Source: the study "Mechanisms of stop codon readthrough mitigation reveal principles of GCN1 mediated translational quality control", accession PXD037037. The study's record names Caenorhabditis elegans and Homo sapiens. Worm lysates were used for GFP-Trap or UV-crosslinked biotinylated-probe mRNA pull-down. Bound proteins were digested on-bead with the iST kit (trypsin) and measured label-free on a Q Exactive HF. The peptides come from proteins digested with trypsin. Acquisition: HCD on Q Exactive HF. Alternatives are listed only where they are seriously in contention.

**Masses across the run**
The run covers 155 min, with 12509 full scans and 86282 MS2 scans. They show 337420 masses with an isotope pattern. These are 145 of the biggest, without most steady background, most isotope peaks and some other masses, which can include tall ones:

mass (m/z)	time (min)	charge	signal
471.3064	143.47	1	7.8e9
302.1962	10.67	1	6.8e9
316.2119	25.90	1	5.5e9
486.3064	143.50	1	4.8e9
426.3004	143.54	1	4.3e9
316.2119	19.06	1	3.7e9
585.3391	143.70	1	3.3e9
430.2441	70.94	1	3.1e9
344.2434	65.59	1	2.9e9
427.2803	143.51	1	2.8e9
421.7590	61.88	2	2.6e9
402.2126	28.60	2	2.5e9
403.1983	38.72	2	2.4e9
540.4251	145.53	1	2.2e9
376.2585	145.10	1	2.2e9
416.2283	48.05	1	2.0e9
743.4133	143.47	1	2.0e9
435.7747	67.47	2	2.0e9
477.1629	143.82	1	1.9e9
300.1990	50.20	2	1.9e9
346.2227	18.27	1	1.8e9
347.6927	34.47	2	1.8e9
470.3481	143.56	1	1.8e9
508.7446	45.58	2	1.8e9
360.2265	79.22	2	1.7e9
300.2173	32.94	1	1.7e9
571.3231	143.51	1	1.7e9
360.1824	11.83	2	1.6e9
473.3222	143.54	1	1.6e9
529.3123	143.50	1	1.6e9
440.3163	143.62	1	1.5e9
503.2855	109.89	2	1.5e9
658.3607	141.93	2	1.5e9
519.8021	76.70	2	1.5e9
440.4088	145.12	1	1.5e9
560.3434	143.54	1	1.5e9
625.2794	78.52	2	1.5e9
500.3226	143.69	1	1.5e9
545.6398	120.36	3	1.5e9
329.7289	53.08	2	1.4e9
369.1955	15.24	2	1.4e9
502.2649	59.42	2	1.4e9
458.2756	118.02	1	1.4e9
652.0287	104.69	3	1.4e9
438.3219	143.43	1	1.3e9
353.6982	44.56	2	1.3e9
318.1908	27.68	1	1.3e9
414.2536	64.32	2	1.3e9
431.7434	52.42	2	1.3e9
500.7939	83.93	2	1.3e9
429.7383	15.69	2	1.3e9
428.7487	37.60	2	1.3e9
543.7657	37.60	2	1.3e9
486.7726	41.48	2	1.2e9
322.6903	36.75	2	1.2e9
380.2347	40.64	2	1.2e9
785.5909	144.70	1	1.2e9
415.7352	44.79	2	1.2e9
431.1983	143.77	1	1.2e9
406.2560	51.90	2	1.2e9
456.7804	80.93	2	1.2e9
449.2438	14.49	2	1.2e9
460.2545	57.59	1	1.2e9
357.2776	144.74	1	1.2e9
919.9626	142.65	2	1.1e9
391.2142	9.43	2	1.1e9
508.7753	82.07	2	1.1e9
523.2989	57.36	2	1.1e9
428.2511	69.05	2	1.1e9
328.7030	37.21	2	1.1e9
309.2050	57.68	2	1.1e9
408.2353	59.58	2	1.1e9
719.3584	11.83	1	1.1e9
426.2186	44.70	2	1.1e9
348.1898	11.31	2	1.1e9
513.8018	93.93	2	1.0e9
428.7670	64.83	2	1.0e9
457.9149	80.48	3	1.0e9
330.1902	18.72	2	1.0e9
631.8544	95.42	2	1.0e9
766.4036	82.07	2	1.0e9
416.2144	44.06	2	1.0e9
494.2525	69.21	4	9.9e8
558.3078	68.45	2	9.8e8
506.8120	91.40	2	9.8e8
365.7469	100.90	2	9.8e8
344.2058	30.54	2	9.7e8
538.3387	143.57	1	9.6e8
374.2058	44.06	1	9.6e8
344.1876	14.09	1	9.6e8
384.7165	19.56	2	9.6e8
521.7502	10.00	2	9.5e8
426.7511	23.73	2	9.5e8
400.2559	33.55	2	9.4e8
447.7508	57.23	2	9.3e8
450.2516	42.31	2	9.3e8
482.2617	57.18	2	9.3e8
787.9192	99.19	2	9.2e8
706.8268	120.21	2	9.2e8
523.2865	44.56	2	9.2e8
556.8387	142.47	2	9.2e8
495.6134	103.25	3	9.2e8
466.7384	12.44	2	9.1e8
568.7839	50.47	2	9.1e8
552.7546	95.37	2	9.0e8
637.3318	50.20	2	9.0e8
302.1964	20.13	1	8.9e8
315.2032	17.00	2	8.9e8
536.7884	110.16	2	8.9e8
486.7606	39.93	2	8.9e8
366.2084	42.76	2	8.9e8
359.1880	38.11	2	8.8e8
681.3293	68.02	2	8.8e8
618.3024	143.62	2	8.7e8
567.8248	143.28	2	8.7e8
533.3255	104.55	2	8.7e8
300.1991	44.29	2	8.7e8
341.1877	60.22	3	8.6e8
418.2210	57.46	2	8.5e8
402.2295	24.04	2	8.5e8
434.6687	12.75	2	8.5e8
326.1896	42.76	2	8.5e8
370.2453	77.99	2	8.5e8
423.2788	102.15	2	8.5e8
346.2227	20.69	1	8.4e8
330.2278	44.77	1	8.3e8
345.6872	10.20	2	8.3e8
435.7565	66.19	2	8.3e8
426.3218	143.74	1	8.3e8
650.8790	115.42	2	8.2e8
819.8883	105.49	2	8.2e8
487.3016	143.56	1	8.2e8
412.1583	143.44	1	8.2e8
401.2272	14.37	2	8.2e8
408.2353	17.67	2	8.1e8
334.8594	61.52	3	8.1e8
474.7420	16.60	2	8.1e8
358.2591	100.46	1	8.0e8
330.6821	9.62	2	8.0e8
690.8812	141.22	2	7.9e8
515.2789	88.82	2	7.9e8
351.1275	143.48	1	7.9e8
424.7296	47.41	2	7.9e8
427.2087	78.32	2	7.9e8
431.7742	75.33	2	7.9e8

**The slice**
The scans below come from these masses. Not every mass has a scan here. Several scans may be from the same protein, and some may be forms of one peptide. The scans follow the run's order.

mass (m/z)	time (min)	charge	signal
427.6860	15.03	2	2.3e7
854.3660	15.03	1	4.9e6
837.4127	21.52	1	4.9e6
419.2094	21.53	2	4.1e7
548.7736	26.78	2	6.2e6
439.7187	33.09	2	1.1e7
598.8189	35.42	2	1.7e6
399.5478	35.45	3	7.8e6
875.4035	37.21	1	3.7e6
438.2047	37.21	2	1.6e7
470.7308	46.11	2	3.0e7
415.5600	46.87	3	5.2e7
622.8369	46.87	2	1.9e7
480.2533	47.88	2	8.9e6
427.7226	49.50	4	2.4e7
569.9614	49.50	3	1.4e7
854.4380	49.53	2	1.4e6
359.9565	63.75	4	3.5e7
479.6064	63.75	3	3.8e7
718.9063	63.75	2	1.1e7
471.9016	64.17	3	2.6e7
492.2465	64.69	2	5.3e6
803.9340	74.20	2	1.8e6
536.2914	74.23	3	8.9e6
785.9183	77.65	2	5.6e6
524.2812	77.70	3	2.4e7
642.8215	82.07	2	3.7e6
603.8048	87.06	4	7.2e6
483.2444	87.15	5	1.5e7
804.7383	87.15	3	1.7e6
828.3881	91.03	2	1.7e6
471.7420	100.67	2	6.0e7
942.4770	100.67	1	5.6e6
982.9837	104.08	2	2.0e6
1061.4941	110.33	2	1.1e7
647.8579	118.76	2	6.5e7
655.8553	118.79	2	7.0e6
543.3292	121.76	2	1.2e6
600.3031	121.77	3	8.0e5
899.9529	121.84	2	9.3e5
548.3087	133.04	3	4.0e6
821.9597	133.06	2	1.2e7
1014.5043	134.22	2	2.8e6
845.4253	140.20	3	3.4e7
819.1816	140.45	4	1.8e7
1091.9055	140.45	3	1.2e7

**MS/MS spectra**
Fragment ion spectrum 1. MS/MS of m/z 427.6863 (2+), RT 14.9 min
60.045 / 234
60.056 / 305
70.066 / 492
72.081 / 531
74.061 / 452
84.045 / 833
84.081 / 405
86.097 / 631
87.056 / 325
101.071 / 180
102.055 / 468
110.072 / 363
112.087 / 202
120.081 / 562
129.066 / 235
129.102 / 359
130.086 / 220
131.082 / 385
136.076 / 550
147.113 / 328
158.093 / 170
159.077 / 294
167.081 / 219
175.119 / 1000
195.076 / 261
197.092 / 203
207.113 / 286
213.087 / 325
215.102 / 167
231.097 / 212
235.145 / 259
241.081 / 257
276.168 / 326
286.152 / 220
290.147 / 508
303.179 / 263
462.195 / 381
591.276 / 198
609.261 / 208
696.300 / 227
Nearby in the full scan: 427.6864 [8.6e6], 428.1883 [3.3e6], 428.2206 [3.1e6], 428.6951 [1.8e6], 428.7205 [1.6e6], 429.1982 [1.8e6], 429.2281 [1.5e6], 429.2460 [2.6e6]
Fragment matches: 175.119 y1 | 290.147 y2 | 462.195 y4 | 609.261 y5 | 696.300 y6 | 159.077 b2 | 158.093 y1-NH3 | 131.082 a2 | 60.045 S immonium | 112.087 R-NH3 immonium | 120.081 F immonium
Candidates:
1. ASSFGDDR (prob. 99%)
Protein: Propionyl-CoA carboxylase alpha chain, mitochondrial (pcca-1, Q19842) (or a close relative)

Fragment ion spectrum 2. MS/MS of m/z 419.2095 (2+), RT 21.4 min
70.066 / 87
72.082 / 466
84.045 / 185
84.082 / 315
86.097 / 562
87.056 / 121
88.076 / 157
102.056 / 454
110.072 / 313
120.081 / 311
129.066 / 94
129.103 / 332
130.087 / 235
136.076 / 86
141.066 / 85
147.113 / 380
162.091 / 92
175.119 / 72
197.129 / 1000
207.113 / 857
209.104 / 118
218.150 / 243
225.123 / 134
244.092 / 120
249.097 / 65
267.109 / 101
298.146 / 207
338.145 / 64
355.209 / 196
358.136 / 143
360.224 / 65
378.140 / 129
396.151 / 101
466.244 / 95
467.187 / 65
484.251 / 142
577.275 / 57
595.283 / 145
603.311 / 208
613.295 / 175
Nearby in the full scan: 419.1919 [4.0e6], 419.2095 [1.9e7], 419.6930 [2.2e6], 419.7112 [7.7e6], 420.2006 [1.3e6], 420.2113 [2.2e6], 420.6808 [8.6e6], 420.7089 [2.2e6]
Fragment matches: 147.113 y1 | 218.150 y2 | 355.209 y3 | 484.251 y4 | 613.295 y5 | 225.123 b2 | 129.103 y1-H2O | 130.087 y1-NH3 | 466.244 y4-H2O | 595.283 y5-H2O | 298.146 y5-H2O++ | 207.113 b2-H2O | 84.045 a1 | 197.129 a2 | 209.104 int. HA | 249.097 int. EH-H2O | 267.109 int. EH | 338.145 int. EHA | 378.140 int. EEH-H2O | 396.151 int. EEH | 467.187 int. EEHA | 84.082 K-NH3 immonium | 86.097 L/I immonium | 102.056 E immonium | 110.072 H immonium
Candidates:
1. (pyro)-QLEEHAK (prob. 99%)
Protein: long-chain-fatty-acid--CoA ligase (acs-4, Q20121)

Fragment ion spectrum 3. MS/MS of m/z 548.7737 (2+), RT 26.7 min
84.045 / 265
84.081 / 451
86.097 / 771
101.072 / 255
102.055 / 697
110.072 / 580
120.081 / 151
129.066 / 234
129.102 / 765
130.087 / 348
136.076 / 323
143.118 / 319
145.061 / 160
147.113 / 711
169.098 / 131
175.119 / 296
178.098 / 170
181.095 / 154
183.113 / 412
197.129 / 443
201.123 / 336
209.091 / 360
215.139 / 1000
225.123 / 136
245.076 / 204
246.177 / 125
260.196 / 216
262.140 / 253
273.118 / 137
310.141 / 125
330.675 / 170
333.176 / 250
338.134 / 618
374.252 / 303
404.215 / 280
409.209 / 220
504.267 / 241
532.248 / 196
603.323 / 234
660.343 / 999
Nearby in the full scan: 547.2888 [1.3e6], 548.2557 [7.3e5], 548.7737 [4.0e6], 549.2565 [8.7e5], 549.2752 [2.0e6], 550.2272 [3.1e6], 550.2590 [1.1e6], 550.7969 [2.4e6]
Fragment matches: 147.113 y1 | 374.252 y3 | 603.323 y6 | 660.343 y7 | 330.675 y7++ | 209.091 b2 | 338.134 b3 | 129.102 y1-H2O | 130.087 y1-NH3 | 84.045 a1 | 181.095 a2 | 310.141 a3 | 84.081 K-NH3 immonium | 101.072 Q immonium | 102.055 E immonium
Candidates:
1. (pyro)-QPEVGGGDARK (prob. 99%)
Protein: Spliceosome RNA helicase DDX39B homolog (hel-1, Q18212)

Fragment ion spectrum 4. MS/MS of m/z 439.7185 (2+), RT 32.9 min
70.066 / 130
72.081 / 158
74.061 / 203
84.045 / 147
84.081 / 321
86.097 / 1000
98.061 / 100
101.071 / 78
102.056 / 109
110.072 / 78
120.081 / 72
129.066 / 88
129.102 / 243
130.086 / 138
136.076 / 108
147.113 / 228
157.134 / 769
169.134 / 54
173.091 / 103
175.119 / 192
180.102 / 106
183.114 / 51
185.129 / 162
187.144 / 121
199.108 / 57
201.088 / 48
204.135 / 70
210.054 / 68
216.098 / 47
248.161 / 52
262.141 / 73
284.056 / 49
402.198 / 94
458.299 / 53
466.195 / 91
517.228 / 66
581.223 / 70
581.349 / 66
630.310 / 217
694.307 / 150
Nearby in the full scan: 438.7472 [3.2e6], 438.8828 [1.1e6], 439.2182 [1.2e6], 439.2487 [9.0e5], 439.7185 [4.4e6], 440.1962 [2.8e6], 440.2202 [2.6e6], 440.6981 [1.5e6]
Fragment matches: 147.113 y1 | 262.141 y2 | 466.195 y4 | 581.223 y5 | 694.307 y6 | 185.129 b2 | 129.102 y1-H2O | 130.086 y1-NH3 | 402.198 y4-CH4SO | 517.228 y5-CH4SO | 630.310 y6-CH4SO | 157.134 a2 | 84.081 K-NH3 immonium | 86.097 L/I immonium
Candidates:
1. AILDM(ox)GDK (prob. 99%)
Protein: Propionyl-CoA carboxylase alpha chain, mitochondrial (pcca-1, Q19842)

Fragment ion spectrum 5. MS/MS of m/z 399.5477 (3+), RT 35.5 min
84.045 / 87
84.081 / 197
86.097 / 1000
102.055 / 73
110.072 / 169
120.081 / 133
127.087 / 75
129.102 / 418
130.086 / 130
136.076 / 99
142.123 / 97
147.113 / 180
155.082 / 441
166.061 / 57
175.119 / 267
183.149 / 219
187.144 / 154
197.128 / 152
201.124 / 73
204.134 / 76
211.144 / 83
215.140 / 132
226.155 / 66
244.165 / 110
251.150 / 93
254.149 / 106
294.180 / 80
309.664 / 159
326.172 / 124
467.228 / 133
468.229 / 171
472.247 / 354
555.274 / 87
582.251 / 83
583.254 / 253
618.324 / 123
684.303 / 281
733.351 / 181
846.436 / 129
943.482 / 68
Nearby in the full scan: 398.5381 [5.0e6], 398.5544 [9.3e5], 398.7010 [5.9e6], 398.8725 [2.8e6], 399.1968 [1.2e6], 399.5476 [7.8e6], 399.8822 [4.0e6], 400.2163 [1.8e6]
Fragment matches: 147.113 y1 | 204.134 y2 | 618.324 y5 | 309.664 y5++ | 733.351 y6 | 846.436 y7 | 943.482 y8 | 472.247 y8++ | 155.082 b2 | 254.149 b3 | 129.102 y1-H2O | 130.086 y1-NH3 | 127.087 a2 | 226.155 a3 | 183.149 int. PL-CO | 197.128 int. VP | 211.144 int. PL | 326.172 int. PLD | 84.045 E-H2O immonium | 84.081 K-NH3 immonium | 86.097 L/I immonium | 102.055 E immonium
Candidates:
1. PGVPLDEREGK (prob. 99%)
Protein: Propionyl-CoA carboxylase alpha chain, mitochondrial (pcca-1, Q19842)

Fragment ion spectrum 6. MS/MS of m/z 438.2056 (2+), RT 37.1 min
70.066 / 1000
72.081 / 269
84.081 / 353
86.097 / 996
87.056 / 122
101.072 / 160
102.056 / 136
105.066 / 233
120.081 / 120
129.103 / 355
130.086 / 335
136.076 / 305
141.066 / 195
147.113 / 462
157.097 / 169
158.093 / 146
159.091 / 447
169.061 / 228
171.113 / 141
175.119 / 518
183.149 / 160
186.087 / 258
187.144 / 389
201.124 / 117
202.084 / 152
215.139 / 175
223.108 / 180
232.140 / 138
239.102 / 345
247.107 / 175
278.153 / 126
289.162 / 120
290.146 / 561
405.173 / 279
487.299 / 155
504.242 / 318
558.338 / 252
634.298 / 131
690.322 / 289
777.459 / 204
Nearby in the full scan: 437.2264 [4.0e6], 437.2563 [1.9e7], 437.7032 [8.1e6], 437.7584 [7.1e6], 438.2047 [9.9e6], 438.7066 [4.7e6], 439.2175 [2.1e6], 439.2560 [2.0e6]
Fragment matches: 175.119 y1 | 290.146 y2 | 405.173 y3 | 504.242 y4 | 690.322 y5 | 186.087 b2 | 169.061 b2-NH3 | 158.093 a2 | 72.081 V immonium | 87.056 N immonium | 159.091 W immonium
Candidates:
1. ANWVDDR (prob. 90%)
Protein: long-chain-fatty-acid--CoA ligase (acs-4, Q20121)

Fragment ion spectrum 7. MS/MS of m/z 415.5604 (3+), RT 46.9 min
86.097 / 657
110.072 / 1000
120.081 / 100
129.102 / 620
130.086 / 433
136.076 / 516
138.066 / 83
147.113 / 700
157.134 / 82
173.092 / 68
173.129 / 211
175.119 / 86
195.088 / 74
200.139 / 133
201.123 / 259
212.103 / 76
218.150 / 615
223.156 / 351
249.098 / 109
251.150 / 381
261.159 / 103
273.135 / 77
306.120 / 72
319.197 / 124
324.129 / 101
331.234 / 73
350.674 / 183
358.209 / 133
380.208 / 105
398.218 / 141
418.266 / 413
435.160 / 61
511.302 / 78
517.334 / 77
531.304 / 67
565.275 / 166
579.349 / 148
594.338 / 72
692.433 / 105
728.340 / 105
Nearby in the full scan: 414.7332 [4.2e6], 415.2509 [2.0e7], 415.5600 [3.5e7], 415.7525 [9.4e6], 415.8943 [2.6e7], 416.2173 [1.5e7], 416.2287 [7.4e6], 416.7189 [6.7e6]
Fragment matches: 147.113 y1 | 218.150 y2 | 331.234 y3 | 418.266 y4 | 517.334 y5 | 565.275 b5 | 728.340 b6 | 129.102 y1-H2O | 130.086 y1-NH3 | 200.139 y2-H2O | 201.123 y2-NH3 | 195.088 int. HG | 306.120 int. HGE-H2O | 324.129 int. HGE | 86.097 L/I immonium | 110.072 H immonium | 136.076 Y immonium
Candidates:
1. LQHGEYVSLAK (prob. 99%)
Protein: long-chain-fatty-acid--CoA ligase (acs-4, Q20121)

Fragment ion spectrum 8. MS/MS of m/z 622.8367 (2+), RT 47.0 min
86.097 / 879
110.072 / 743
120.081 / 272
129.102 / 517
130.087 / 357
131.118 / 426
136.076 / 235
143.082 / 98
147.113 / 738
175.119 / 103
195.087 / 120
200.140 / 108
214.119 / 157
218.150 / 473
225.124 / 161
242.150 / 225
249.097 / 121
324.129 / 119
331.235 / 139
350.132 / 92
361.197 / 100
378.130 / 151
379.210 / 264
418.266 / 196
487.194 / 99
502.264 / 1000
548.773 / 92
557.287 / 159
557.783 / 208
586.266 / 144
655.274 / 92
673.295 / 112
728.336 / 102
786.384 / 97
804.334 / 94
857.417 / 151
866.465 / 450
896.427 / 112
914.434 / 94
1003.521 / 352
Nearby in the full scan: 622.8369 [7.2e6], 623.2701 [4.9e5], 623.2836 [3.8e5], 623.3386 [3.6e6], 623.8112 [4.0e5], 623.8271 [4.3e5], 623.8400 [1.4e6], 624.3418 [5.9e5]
Same neutral mass as scan 7, in a different charge state and at about the same time. Shared peaks include that scan's b6, y1, y2, y3 and y4.
Fragment matches: 147.113 y1 | 218.150 y2 | 331.235 y3 | 418.266 y4 | 866.465 y8 | 1003.521 y9 | 502.264 y9++ | 242.150 b2 | 379.210 b3 | 728.336 b6 | 914.434 b8 | 129.102 y1-H2O | 130.087 y1-NH3 | 200.140 y2-H2O | 557.287 y10-H2O++ | 557.783 y10-NH3++ | 225.124 b2-NH3 | 361.197 b3-H2O | 896.427 b8-H2O | 195.087 int. HG | 324.129 int. HGE | 350.132 int. GEY | 487.194 int. HGEY | 86.097 L/I immonium | 110.072 H immonium | 136.076 Y immonium
Candidates:
1. LQHGEYVSLAK (prob. 99%)
Protein: long-chain-fatty-acid--CoA ligase (acs-4, Q20121)

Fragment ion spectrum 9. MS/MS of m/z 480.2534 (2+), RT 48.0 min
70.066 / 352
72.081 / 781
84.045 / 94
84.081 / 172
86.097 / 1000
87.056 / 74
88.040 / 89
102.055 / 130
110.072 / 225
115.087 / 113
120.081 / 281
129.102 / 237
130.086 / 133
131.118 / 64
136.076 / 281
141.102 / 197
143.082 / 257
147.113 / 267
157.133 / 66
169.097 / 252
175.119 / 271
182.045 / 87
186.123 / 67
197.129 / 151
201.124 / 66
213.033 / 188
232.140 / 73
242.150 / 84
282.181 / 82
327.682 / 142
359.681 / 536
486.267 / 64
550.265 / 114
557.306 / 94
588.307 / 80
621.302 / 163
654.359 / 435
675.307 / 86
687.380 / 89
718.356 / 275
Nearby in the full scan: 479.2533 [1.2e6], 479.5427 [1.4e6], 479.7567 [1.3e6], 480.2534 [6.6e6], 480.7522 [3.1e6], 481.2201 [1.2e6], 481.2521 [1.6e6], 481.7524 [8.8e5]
Fragment matches: 175.119 y1 | 550.265 y4 | 621.302 y5 | 718.356 y6 | 359.681 y6++ | 143.082 b2 | 242.150 b3 | 486.267 y4-CH4SO | 557.306 y5-CH4SO | 654.359 y6-CH4SO | 327.682 y6-CH4SO++ | 115.087 a2 | 141.102 int. PA-CO | 169.097 int. PA | 197.129 int. VP | 282.181 int. PAI | 70.066 P immonium | 72.081 V immonium | 86.097 L/I immonium | 88.040 D immonium
Candidates:
1. AAVPAIM(ox)DR (prob. 99%)
Protein: long-chain-fatty-acid--CoA ligase (acs-4, Q20121)

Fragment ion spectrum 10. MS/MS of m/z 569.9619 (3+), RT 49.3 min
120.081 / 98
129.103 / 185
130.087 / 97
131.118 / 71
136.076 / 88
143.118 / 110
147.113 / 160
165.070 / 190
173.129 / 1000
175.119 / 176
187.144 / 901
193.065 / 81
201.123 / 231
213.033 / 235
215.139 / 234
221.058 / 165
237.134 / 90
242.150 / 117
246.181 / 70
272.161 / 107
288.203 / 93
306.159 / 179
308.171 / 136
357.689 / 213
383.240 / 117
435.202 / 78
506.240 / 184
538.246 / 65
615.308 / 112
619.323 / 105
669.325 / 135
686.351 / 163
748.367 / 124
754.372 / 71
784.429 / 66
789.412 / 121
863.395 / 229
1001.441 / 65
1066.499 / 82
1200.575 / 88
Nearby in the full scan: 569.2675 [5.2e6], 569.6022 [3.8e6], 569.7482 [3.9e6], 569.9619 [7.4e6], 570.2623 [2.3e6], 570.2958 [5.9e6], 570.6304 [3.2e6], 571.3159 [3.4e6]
Fragment matches: 147.113 y1 | 246.181 y2 | 383.240 y3 | 784.429 y7 | 1200.575 y11 | 669.325 y12++ | 754.372 y14++ | 201.123 b2 | 272.161 b3 | 506.240 b10++ | 129.103 y1-H2O | 130.087 y1-NH3 | 173.129 a2 | 308.171 int. AVH
Candidates:
1. TVAVHSDVDSNSLHVK (prob. 99%)
Protein: Propionyl-CoA carboxylase alpha chain, mitochondrial (pcca-1, Q19842)

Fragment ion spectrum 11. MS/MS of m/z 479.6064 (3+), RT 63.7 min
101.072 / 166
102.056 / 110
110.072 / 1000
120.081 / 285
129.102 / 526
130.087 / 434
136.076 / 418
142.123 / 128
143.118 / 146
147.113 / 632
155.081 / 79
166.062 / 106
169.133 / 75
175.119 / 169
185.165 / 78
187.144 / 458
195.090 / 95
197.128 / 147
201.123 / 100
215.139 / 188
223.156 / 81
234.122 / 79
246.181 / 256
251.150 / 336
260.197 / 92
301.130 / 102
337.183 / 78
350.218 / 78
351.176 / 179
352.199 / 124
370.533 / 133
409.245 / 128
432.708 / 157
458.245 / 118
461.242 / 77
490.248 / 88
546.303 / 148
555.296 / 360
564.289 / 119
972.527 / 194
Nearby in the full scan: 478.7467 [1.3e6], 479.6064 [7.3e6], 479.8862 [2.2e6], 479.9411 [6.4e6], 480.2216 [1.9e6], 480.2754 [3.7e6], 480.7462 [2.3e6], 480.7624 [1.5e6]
Fragment matches: 147.113 y1 | 246.181 y2 | 409.245 y3 | 546.303 y4 | 972.527 y8 | 555.296 y9++ | 370.533 y9+++ | 215.139 b2 | 129.102 y1-H2O | 130.087 y1-NH3 | 197.128 b2-H2O | 187.144 a2 | 223.156 int. LH-CO | 251.150 int. LH | 301.130 int. HY | 352.199 int. TLH | 101.072 Q immonium | 110.072 H immonium | 136.076 Y immonium
Candidates:
1. LTLHGLQQHYVK (prob. 99%)
Protein: Spliceosome RNA helicase DDX39B homolog (hel-1, Q18212)

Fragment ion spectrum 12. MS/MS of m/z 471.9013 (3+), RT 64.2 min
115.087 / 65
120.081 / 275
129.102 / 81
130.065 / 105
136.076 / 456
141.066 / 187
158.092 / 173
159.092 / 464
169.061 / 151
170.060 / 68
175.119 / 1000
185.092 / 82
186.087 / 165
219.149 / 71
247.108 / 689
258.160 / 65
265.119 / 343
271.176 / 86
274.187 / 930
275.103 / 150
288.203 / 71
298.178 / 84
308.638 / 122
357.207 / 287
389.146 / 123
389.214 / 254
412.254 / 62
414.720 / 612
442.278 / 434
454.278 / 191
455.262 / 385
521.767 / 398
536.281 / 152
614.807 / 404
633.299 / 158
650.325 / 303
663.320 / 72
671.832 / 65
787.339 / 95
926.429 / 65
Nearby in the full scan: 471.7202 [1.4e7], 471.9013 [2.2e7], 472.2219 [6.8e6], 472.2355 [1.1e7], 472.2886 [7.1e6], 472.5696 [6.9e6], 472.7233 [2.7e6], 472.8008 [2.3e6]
Fragment matches: 175.119 y1 | 288.203 y2 | 442.278 y4 | 357.207 y6++ | 414.720 y7++ | 521.767 y9++ | 614.807 y10++ | 671.832 y11++ | 186.087 b2 | 271.176 y2-NH3 | 926.429 y8-NH3 | 663.320 y11-NH3++ | 169.061 b2-NH3 | 158.092 a2 | 159.092 W immonium
Candidates:
1. ANWVDDRDGPIR (prob. 99%)
Protein: long-chain-fatty-acid--CoA ligase (acs-4, Q20121)

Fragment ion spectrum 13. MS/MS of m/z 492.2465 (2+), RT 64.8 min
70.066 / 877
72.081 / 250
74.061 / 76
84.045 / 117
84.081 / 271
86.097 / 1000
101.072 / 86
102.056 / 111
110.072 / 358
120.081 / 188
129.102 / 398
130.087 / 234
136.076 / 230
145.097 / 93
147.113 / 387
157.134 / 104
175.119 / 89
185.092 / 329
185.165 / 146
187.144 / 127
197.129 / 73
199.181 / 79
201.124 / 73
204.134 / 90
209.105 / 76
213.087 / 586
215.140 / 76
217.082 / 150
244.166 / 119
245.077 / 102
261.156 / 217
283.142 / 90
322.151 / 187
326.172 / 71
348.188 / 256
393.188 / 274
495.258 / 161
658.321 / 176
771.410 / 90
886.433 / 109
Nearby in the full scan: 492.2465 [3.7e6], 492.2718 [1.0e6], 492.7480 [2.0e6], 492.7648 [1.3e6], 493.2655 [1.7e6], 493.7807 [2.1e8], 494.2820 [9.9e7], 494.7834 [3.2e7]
Fragment matches: 147.113 y1 | 204.134 y2 | 261.156 y3 | 348.188 y4 | 495.258 y5 | 658.321 y6 | 771.410 y7 | 886.433 y8 | 213.087 b2 | 326.172 b3 | 129.102 y1-H2O | 130.087 y1-NH3 | 185.092 a2 | 70.066 P immonium | 84.081 K-NH3 immonium | 86.097 L/I immonium | 120.081 F immonium | 136.076 Y immonium
Candidates:
1. PDIYFSGGK (prob. 99%)
Protein: Piwi-like protein (sago-1, A0A0T7CIX3)

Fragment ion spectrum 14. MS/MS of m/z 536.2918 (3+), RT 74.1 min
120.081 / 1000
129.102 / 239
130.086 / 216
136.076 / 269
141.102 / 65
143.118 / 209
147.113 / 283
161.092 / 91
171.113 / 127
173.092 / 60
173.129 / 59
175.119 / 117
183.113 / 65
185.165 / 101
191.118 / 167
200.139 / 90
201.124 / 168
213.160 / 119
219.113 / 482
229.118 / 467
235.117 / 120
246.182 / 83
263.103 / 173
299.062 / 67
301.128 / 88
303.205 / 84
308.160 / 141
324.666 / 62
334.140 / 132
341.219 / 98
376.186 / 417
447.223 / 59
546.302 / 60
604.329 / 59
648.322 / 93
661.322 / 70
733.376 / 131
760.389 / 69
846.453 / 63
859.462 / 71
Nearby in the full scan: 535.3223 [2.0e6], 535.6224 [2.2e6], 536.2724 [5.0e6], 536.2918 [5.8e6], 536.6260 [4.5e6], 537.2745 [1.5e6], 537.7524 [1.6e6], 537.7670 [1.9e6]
Fragment matches: 147.113 y1 | 246.182 y2 | 303.205 y3 | 604.329 y6 | 733.376 y7 | 846.453 y8 | 648.322 b5 | 324.666 b5++ | 129.102 y1-H2O | 130.086 y1-NH3 | 136.076 Y immonium
Candidates:
1. IPHYHLIEATEGVK (prob. 99%)
Protein: Omega-3 fatty acid desaturase fat-1 (fat-1, Q9NEQ0)

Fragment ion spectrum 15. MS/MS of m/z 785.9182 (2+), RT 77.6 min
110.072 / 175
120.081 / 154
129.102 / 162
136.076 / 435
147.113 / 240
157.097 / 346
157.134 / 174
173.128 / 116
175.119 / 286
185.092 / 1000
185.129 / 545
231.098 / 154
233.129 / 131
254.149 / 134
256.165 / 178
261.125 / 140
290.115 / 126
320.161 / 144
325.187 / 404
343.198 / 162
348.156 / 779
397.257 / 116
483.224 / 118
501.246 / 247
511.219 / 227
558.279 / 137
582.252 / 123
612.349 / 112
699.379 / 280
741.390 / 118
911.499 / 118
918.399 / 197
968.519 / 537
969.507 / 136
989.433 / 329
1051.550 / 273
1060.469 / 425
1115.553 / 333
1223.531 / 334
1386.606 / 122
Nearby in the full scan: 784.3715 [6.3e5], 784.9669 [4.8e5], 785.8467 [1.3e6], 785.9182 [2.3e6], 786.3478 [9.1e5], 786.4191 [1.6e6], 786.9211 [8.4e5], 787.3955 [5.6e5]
Fragment matches: 147.113 y1 | 397.257 y3 | 612.349 y5 | 741.390 y6 | 911.499 y8 | 968.519 y9 | 1115.553 y10 | 558.279 y10++ | 185.129 b2 | 256.165 b3 | 343.198 b4 | 129.102 y1-H2O | 1051.550 y10-CH4SO | 325.187 b4-H2O | 157.134 a2 | 110.072 H immonium
Candidates:
1. LAASIM(ox)GGLENTHIK (prob. 99%)
Protein: rRNA 2'-O-methyltransferase fibrillarin (fib-1, Q22053)

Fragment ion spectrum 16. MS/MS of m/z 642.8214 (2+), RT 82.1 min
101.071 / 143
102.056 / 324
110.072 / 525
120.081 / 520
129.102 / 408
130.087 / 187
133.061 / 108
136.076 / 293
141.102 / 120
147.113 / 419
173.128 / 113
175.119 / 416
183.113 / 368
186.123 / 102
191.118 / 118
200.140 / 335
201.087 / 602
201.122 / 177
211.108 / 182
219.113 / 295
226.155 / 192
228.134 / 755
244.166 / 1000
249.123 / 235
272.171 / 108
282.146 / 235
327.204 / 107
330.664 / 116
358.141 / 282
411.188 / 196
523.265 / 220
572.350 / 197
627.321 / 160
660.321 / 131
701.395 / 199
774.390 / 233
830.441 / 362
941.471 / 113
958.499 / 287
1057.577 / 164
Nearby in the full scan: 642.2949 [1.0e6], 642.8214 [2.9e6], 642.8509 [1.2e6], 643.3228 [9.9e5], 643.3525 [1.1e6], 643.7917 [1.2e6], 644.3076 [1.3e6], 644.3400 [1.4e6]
Fragment matches: 147.113 y1 | 244.166 y2 | 228.134 b2 | 129.102 y1-H2O | 130.087 y1-NH3 | 226.155 y2-H2O | 211.108 b2-NH3 | 358.141 b3-NH3 | 101.071 a1 | 200.140 a2 | 120.081 F immonium
Candidates:
1. QVM(ox)M(ox)FSATLPK (prob. 90%)
Protein: Spliceosome RNA helicase DDX39B homolog (hel-1, Q18212)

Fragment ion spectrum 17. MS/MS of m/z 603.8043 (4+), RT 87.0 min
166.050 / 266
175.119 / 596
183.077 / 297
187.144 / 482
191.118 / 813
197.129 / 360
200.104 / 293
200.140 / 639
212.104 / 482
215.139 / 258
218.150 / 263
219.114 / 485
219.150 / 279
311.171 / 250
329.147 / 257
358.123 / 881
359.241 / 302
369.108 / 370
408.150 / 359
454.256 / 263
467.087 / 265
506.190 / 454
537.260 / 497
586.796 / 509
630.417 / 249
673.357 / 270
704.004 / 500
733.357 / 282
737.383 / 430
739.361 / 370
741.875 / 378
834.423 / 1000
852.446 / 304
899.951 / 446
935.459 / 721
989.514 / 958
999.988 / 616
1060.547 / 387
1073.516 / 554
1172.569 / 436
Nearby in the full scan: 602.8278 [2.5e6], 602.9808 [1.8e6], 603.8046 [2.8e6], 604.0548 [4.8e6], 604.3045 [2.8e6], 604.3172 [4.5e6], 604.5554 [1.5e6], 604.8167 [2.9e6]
Fragment matches: 175.119 y1 | 454.256 y4 | 737.383 y12++ | 834.423 y14++ | 899.951 y15++ | 935.459 y16++ | 999.988 y17++ | 733.357 y19+++ | 215.139 b2 | 219.114 y4-NH3++ | 197.129 b2-H2O | 187.144 a2 | 329.147 int. AQE
Candidates:
1. LTAQEAMGHEYFRPVVEAHAR (prob. 90%)
Protein: Casein kinase II subunit alpha (kin-3, P18334)

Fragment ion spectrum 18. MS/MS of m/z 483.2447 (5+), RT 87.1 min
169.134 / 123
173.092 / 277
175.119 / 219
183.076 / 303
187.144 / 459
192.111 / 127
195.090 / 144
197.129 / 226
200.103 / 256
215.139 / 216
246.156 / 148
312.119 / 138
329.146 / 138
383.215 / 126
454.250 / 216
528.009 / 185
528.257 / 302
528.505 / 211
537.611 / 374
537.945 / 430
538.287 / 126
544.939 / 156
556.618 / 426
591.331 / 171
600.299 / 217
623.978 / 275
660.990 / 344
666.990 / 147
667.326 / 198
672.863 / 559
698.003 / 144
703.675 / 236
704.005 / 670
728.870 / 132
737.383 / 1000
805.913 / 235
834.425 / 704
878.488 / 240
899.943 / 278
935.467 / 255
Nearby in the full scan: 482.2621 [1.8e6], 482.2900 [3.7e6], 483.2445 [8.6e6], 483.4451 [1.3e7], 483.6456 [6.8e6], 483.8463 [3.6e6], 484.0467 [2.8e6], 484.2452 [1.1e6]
The same neutral mass as scan 17, in a different charge state and at about the same time. Recurring here: scan 17's b2, y1, y4, y12++, y14++, y15++ and y16++.
Fragment matches: 175.119 y1 | 246.156 y2 | 383.215 y3 | 192.111 y3++ | 454.250 y4 | 878.488 y8 | 591.331 y10++ | 672.863 y11++ | 737.383 y12++ | 805.913 y13++ | 537.611 y13+++ | 834.425 y14++ | 556.618 y14+++ | 899.943 y15++ | 600.299 y15+++ | 935.467 y16++ | 623.978 y16+++ | 666.990 y17+++ | 215.139 b2 | 728.870 y12-NH3++ | 197.129 b2-H2O | 187.144 a2 | 173.092 int. TA | 195.090 int. GH | 200.103 int. AQ | 329.146 int. AQE | 537.945 y13+++ 13C | 667.326 y17+++ 13C
Candidates:
1. LTAQEAMGHEYFRPVVEAHAR (prob. 99%)
Protein: Casein kinase II subunit alpha (kin-3, P18334)

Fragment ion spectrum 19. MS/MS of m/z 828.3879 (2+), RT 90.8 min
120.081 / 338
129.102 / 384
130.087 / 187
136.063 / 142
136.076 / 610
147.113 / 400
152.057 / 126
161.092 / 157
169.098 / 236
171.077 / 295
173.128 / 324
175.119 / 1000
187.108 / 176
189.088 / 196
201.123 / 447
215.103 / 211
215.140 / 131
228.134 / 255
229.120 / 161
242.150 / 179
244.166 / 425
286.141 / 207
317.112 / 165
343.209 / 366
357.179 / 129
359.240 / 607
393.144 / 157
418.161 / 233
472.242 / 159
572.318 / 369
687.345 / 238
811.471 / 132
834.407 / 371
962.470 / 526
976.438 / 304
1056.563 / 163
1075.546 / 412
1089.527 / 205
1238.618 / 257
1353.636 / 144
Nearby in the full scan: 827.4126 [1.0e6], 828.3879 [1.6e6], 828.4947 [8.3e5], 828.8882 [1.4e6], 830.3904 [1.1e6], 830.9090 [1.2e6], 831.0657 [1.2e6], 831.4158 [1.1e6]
Fragment matches: 175.119 y1 | 343.209 y3 | 572.318 y5 | 687.345 y6 | 834.407 y7 | 962.470 y8 | 1075.546 y9 | 1238.618 y10 | 1353.636 y11 | 189.088 b2 | 418.161 b4 | 171.077 b2-H2O | 161.092 a2 | 169.098 int. PA | 242.150 int. LQ | 317.112 int. SND | 393.144 int. NDY | 120.081 F immonium | 136.076 Y immonium
Candidates:
1. TSNDYLQFDTQPAR (prob. 99%)
Protein: Uncharacterized protein T07A5.1 (T07A5.1, Q10044)

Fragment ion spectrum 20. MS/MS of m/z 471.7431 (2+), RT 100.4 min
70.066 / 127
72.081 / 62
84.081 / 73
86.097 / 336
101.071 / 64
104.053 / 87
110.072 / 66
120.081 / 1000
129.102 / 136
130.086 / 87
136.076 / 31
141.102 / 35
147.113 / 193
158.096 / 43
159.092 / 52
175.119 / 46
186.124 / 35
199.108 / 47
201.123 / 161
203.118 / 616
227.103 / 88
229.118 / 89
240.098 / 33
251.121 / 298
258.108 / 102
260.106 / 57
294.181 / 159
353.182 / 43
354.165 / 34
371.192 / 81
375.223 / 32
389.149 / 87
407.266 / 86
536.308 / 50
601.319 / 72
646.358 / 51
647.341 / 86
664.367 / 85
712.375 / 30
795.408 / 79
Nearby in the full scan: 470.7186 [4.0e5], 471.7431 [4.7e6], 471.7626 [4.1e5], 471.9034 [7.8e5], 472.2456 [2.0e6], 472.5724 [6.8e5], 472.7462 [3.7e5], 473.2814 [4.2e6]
Fragment matches: 147.113 y1 | 294.181 y2 | 407.266 y3 | 536.308 y4 | 664.367 y5 | 795.408 y6 | 129.102 y1-H2O | 130.086 y1-NH3 | 646.358 y5-H2O | 647.341 y5-NH3 | 251.121 a2 | 240.098 int. QE-H2O | 258.108 int. QE | 260.106 int. MQ | 353.182 int. QEL-H2O | 371.192 int. QEL | 389.149 int. MQE | 84.081 K-NH3 immonium | 86.097 L/I immonium | 101.071 Q immonium | 104.053 M immonium | 120.081 F immonium
Candidates:
1. FMQELFK (prob. 99%)
Protein: long-chain-fatty-acid--CoA ligase (acs-4, Q20121)

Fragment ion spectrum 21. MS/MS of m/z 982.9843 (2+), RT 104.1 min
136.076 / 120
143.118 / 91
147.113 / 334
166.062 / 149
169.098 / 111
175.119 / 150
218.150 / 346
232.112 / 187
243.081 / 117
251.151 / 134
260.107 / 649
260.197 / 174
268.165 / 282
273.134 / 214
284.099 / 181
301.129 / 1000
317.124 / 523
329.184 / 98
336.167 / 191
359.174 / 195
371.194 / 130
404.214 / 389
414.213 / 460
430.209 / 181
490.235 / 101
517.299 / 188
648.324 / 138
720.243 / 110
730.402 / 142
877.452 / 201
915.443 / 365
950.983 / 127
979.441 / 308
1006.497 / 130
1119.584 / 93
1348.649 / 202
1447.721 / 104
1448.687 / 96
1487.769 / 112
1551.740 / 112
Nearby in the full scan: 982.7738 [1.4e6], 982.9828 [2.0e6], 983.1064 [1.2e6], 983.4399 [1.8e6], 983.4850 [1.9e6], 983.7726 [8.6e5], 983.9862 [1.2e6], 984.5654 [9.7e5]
Fragment matches: no assignments
Candidates: unknown

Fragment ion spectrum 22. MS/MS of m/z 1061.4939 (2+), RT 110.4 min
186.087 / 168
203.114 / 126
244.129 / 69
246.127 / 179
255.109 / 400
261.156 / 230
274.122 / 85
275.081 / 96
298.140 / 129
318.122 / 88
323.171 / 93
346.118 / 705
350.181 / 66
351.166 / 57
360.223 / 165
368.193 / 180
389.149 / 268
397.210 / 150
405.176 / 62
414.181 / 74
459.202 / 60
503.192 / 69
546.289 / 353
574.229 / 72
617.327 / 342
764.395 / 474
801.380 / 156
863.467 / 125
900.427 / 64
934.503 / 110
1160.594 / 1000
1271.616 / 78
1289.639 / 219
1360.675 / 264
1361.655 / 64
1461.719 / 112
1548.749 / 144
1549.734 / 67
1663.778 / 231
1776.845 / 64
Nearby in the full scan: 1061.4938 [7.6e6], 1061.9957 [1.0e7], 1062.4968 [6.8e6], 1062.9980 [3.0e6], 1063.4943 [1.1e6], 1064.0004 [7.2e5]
Fragment matches: 261.156 y2 | 360.223 y3 | 546.289 y5 | 617.327 y6 | 764.395 y7 | 863.467 y8 | 934.503 y9 | 1160.594 y11 | 1289.639 y12 | 1360.675 y13 | 1461.719 y14 | 1548.749 y15 | 1663.778 y16 | 186.087 b2 | 346.118 b3 | 459.202 b4 | 574.229 b5 | 244.129 y2-NH3 | 1271.616 y12-H2O | 318.122 a3 | 246.127 int. C(cam)I-CO | 274.122 int. C(cam)I | 275.081 int. NC(cam) | 298.140 int. AEP | 389.149 int. C(cam)ID | 397.210 int. PEAV | 405.176 int. FAGE | 503.192 int. NC(cam)ID
Candidates:
1. ANC(cam)IDSTAEPEAVFAGEVNK (prob. 99%)
Protein: rRNA 2'-O-methyltransferase fibrillarin (fib-1, Q22053)

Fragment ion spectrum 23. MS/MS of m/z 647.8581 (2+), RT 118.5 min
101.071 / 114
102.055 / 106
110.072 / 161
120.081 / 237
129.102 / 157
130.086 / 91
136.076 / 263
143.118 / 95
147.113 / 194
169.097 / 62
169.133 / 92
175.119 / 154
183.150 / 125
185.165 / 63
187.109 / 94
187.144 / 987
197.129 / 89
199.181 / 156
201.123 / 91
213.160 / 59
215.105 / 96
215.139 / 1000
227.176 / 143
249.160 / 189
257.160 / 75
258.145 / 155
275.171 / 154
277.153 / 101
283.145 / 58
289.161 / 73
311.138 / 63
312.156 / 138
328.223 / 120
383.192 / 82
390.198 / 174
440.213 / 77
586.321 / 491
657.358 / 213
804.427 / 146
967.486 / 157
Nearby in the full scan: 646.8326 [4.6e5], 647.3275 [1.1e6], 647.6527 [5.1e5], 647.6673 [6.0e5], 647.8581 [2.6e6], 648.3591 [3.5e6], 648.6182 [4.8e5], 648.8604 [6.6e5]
Fragment matches: 147.113 y1 | 275.171 y2 | 390.198 y3 | 586.321 y5 | 657.358 y6 | 804.427 y7 | 967.486 y8 | 215.139 b2 | 328.223 b3 | 129.102 y1-H2O | 130.086 y1-NH3 | 257.160 y2-H2O | 258.145 y2-NH3 | 197.129 b2-H2O | 187.144 a2 | 169.097 int. AP | 187.109 int. VD-CO | 199.181 int. LI-CO | 215.105 int. VD | 227.176 int. LI | 249.160 int. IY-CO | 277.153 int. IY | 283.145 int. YF-CO | 311.138 int. YF | 312.156 int. PVD | 383.192 int. APVD | 440.213 int. PVDQ | 101.071 Q immonium | 120.081 F immonium | 136.076 Y immonium
Candidates:
1. TLIYFAPVDQK (prob. 99%)
Protein: long-chain-fatty-acid--CoA ligase (acs-4, Q20121)

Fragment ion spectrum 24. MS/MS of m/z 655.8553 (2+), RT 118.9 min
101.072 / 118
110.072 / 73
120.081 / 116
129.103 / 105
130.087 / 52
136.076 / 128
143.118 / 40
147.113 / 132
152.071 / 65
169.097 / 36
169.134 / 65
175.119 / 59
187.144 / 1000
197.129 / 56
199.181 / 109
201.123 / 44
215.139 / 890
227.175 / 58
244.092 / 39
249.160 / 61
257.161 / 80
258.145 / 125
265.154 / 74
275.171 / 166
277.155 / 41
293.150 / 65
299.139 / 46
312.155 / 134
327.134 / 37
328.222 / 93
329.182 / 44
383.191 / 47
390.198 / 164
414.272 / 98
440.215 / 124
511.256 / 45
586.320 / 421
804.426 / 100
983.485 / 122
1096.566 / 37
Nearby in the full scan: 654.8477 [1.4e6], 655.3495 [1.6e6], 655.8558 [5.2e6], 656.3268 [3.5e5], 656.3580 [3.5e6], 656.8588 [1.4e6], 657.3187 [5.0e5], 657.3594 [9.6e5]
Fragment matches: no assignments
Candidates: unidentified

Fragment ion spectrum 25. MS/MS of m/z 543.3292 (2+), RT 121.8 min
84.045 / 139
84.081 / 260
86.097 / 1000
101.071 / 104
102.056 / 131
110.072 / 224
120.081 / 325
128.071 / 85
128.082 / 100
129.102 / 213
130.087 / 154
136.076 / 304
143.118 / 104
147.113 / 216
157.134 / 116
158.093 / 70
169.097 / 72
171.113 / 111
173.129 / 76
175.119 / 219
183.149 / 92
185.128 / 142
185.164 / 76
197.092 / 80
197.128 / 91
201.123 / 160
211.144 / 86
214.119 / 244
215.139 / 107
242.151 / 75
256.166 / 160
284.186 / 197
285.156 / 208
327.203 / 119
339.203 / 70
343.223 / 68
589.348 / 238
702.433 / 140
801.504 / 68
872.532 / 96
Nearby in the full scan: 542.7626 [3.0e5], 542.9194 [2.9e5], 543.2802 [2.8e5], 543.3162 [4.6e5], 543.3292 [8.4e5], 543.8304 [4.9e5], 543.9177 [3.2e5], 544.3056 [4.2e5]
Fragment matches: 175.119 y1 | 589.348 y5 | 702.433 y6 | 801.504 y7 | 872.532 y8 | 214.119 b2 | 285.156 b3 | 158.093 y1-NH3 | 197.092 b2-NH3 | 143.118 int. AV-CO | 171.113 int. AV | 183.149 int. LP-CO | 211.144 int. LP | 86.097 L/I immonium | 120.081 F immonium
Candidates:
1. VNAVLPGFIR (prob. 99%)
Protein: (3R)-3-hydroxyacyl-CoA dehydrogenase (dhs-11, A0A163UT65)

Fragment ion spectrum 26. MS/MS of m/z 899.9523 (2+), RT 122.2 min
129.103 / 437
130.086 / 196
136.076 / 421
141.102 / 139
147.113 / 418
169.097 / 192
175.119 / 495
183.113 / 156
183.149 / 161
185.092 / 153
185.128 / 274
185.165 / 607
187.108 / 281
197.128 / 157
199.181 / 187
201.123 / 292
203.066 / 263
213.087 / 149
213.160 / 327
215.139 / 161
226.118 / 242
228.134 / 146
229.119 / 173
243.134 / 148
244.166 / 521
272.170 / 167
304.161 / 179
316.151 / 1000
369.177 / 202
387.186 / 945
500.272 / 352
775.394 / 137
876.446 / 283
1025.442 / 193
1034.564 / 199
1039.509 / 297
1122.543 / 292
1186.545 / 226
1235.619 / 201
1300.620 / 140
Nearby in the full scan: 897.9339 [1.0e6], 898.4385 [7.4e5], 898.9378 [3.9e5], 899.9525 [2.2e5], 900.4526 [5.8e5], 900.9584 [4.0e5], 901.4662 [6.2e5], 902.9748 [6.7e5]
Fragment matches: 147.113 y1 | 244.166 y2 | 775.394 y8 | 876.446 y9 | 1039.509 y10 | 1186.545 y11 | 203.066 b2 | 316.151 b3 | 387.186 b4 | 500.272 b5 | 129.103 y1-H2O | 130.086 y1-NH3 | 1122.543 y11-CH4SO | 369.177 b4-H2O | 185.128 int. IA | 201.123 int. DI-CO | 226.118 int. QP | 229.119 int. DI | 136.076 Y immonium
Candidates:
1. SDIALIM(ox)YTSGTTGQPK (prob. 99%)
Protein: long-chain-fatty-acid--CoA ligase (acs-4, Q20121)

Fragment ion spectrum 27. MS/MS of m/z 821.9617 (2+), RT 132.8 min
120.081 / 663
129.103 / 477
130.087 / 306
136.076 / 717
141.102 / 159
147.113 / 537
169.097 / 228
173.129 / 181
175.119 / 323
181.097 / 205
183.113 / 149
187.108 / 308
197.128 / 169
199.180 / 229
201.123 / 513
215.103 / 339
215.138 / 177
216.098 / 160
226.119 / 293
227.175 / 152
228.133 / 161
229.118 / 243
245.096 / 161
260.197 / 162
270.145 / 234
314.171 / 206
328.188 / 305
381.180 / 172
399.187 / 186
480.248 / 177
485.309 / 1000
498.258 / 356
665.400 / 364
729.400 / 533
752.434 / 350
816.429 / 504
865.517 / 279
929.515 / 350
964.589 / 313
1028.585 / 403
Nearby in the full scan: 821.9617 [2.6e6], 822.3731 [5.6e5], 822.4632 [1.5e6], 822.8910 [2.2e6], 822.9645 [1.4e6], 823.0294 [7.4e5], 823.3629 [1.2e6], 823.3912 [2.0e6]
Fragment matches: 147.113 y1 | 260.197 y2 | 485.309 y5 | 729.400 y7 | 816.429 y8 | 929.515 y9 | 1028.585 y10 | 215.103 b2 | 328.188 b3 | 129.103 y1-H2O | 130.087 y1-NH3 | 665.400 y7-CH4SO | 752.434 y8-CH4SO | 865.517 y9-CH4SO | 964.589 y10-CH4SO | 498.258 b5-H2O | 187.108 a2 | 173.129 int. LS-CO | 183.113 int. LS-H2O | 201.123 int. LS | 226.119 int. PGA | 229.118 int. DL | 245.096 int. PM(ox)
Candidates:
1. VDLSTVVLSPM(ox)PGAIK (prob. 99%)
Protein: Propionyl-CoA carboxylase alpha chain, mitochondrial (pcca-1, Q19842)

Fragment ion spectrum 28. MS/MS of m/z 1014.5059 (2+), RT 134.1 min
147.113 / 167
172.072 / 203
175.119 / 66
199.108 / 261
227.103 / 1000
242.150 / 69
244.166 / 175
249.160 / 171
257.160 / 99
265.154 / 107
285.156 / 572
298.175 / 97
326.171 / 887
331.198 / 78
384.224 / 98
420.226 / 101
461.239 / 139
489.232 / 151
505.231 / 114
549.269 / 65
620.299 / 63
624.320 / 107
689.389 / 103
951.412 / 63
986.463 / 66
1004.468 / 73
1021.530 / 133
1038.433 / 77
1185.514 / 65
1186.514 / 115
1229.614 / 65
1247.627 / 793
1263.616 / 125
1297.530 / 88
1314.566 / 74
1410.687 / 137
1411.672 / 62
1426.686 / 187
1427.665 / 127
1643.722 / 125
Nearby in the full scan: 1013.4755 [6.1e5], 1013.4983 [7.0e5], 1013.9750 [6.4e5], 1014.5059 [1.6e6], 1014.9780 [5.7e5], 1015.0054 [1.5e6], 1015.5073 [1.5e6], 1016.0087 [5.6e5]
Fragment matches: 147.113 y1 | 244.166 y2 | 331.198 y3 | 689.389 y7 | 1021.530 y10 | 1247.627 y12 | 624.320 y12++ | 1410.687 y13 | 1229.614 y12-H2O | 249.160 a2 | 298.175 int. LSP | 489.232 int. EVYP | 505.231 int. P(ox)EVY
Candidates:
1. YLP(ox)EVYPEGFQGTSLSPK (prob. 35%)
Protein: Propionyl-CoA carboxylase alpha chain, mitochondrial (pcca-1, Q19842), if the peptide is right

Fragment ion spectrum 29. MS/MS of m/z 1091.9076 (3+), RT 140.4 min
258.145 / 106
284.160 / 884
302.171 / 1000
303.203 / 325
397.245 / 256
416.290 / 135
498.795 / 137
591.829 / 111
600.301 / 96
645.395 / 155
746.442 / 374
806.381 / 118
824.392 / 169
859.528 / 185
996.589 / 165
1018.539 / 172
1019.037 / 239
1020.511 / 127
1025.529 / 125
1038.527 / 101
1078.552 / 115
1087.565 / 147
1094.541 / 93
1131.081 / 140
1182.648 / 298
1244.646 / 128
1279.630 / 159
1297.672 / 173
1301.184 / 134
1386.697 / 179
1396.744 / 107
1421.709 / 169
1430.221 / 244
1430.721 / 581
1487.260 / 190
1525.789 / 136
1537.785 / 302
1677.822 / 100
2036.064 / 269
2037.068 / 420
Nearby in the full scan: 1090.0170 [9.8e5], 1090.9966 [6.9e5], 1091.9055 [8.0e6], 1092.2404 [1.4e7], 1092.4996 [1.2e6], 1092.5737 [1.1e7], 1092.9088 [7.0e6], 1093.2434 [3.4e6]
Fragment matches: 303.203 y3 | 416.290 y4 | 645.395 y6 | 746.442 y7 | 859.528 y8 | 996.589 y9 | 498.795 y9++ | 1182.648 y11 | 591.829 y11++ | 1297.672 y12 | 1396.744 y13 | 1525.789 y14 | 2036.064 y19 | 1018.539 y19++ | 1386.697 y26++ | 1430.221 y27++ | 302.171 b3 | 1078.552 y20-NH3++ | 1421.709 y27-NH3++ | 284.160 b3-H2O | 397.245 b4-H2O | 258.145 int. ISG | 1019.037 y19++ 13C | 1430.721 y27++ 13C | 2037.068 y19 13C
Candidates:
1. TVTISGDLNLSHPVNSIEVDGEHITTQIVGK (prob. 90%)
Protein: Propionyl-CoA carboxylase alpha chain, mitochondrial (pcca-1, Q19842)

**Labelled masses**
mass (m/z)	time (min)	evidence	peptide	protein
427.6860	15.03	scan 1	ASSFGDDR	pcca-1 (or a close relative)
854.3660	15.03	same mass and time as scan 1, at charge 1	ASSFGDDR	pcca-1 (or a close relative)
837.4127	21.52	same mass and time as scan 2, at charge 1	(pyro)-QLEEHAK	acs-4
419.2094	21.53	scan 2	(pyro)-QLEEHAK	acs-4
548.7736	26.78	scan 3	(pyro)-QPEVGGGDARK	hel-1
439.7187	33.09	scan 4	AILDM(ox)GDK	pcca-1
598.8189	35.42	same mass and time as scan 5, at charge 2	PGVPLDEREGK	pcca-1
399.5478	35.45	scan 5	PGVPLDEREGK	pcca-1
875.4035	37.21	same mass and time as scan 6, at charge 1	ANWVDDR	acs-4
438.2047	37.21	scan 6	ANWVDDR	acs-4
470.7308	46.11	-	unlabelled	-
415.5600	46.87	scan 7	LQHGEYVSLAK	acs-4
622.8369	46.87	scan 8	LQHGEYVSLAK	acs-4
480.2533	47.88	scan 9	AAVPAIM(ox)DR	acs-4
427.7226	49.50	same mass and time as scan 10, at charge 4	TVAVHSDVDSNSLHVK	pcca-1
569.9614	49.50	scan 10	TVAVHSDVDSNSLHVK	pcca-1
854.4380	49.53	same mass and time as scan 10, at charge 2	TVAVHSDVDSNSLHVK	pcca-1
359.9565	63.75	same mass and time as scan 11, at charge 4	LTLHGLQQHYVK	hel-1
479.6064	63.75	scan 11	LTLHGLQQHYVK	hel-1
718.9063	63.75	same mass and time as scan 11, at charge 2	LTLHGLQQHYVK	hel-1
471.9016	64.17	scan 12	ANWVDDRDGPIR	acs-4
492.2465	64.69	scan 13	PDIYFSGGK	sago-1
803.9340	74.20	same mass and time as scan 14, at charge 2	IPHYHLIEATEGVK	fat-1
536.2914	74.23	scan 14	IPHYHLIEATEGVK	fat-1
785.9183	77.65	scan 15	LAASIM(ox)GGLENTHIK	fib-1
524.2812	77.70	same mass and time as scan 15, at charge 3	LAASIM(ox)GGLENTHIK	fib-1
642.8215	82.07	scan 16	QVM(ox)M(ox)FSATLPK	hel-1
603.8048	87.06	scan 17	LTAQEAMGHEYFRPVVEAHAR	kin-3
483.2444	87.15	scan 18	LTAQEAMGHEYFRPVVEAHAR	kin-3
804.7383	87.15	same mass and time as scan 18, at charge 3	LTAQEAMGHEYFRPVVEAHAR	kin-3
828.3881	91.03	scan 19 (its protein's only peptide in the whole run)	TSNDYLQFDTQPAR	T07A5.1 (rests on one peptide)
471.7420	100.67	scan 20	FMQELFK	acs-4
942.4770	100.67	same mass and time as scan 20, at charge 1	FMQELFK	acs-4
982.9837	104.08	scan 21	unlabelled	-
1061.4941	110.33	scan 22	ANC(cam)IDSTAEPEAVFAGEVNK	fib-1
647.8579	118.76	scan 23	TLIYFAPVDQK	acs-4
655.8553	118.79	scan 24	unlabelled	-
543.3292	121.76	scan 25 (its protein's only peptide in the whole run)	VNAVLPGFIR	dhs-11 (rests on one peptide)
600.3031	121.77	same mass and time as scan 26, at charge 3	SDIALIM(ox)YTSGTTGQPK	acs-4
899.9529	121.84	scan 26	SDIALIM(ox)YTSGTTGQPK	acs-4
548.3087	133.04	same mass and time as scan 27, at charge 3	VDLSTVVLSPM(ox)PGAIK	pcca-1
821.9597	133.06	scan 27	VDLSTVVLSPM(ox)PGAIK	pcca-1
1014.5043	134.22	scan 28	YLP(ox)EVYPEGFQGTSLSPK (only a guess)	pcca-1, if the peptide is right
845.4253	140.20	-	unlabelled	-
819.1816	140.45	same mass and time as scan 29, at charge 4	TVTISGDLNLSHPVNSIEVDGEHITTQIVGK	pcca-1
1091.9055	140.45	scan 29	TVTISGDLNLSHPVNSIEVDGEHITTQIVGK	pcca-1

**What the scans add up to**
- Scans 1, 4, 5, 10, 27 and 29: 6 peptides of Propionyl-CoA carboxylase alpha chain, mitochondrial (pcca-1, Q19842). These scans cover residues 24-34, 75-90, 156-163, 236-243, 586-616 and 652-667 of its 724 residues. 1 of the peptides could also come from a close relative. Scan 28 may belong here too.
- Scans 2, 6, 7, 8, 9, 12, 20, 23 and 26: 8 peptides of long-chain-fatty-acid--CoA ligase (acs-4, Q20121). These scans cover residues 68-79, 240-250, 288-304, 390-398, 413-419, 593-603 and 669-675 of its 731 residues.
- Scans 3, 11 and 16: 3 peptides of Spliceosome RNA helicase DDX39B homolog (hel-1, Q18212). These scans cover residues 20-30, 219-229 and 253-264 of its 425 residues.
- Scans 15 and 22: 2 peptides of rRNA 2'-O-methyltransferase fibrillarin (fib-1, Q22053). These scans cover residues 175-189 and 297-316 of its 352 residues.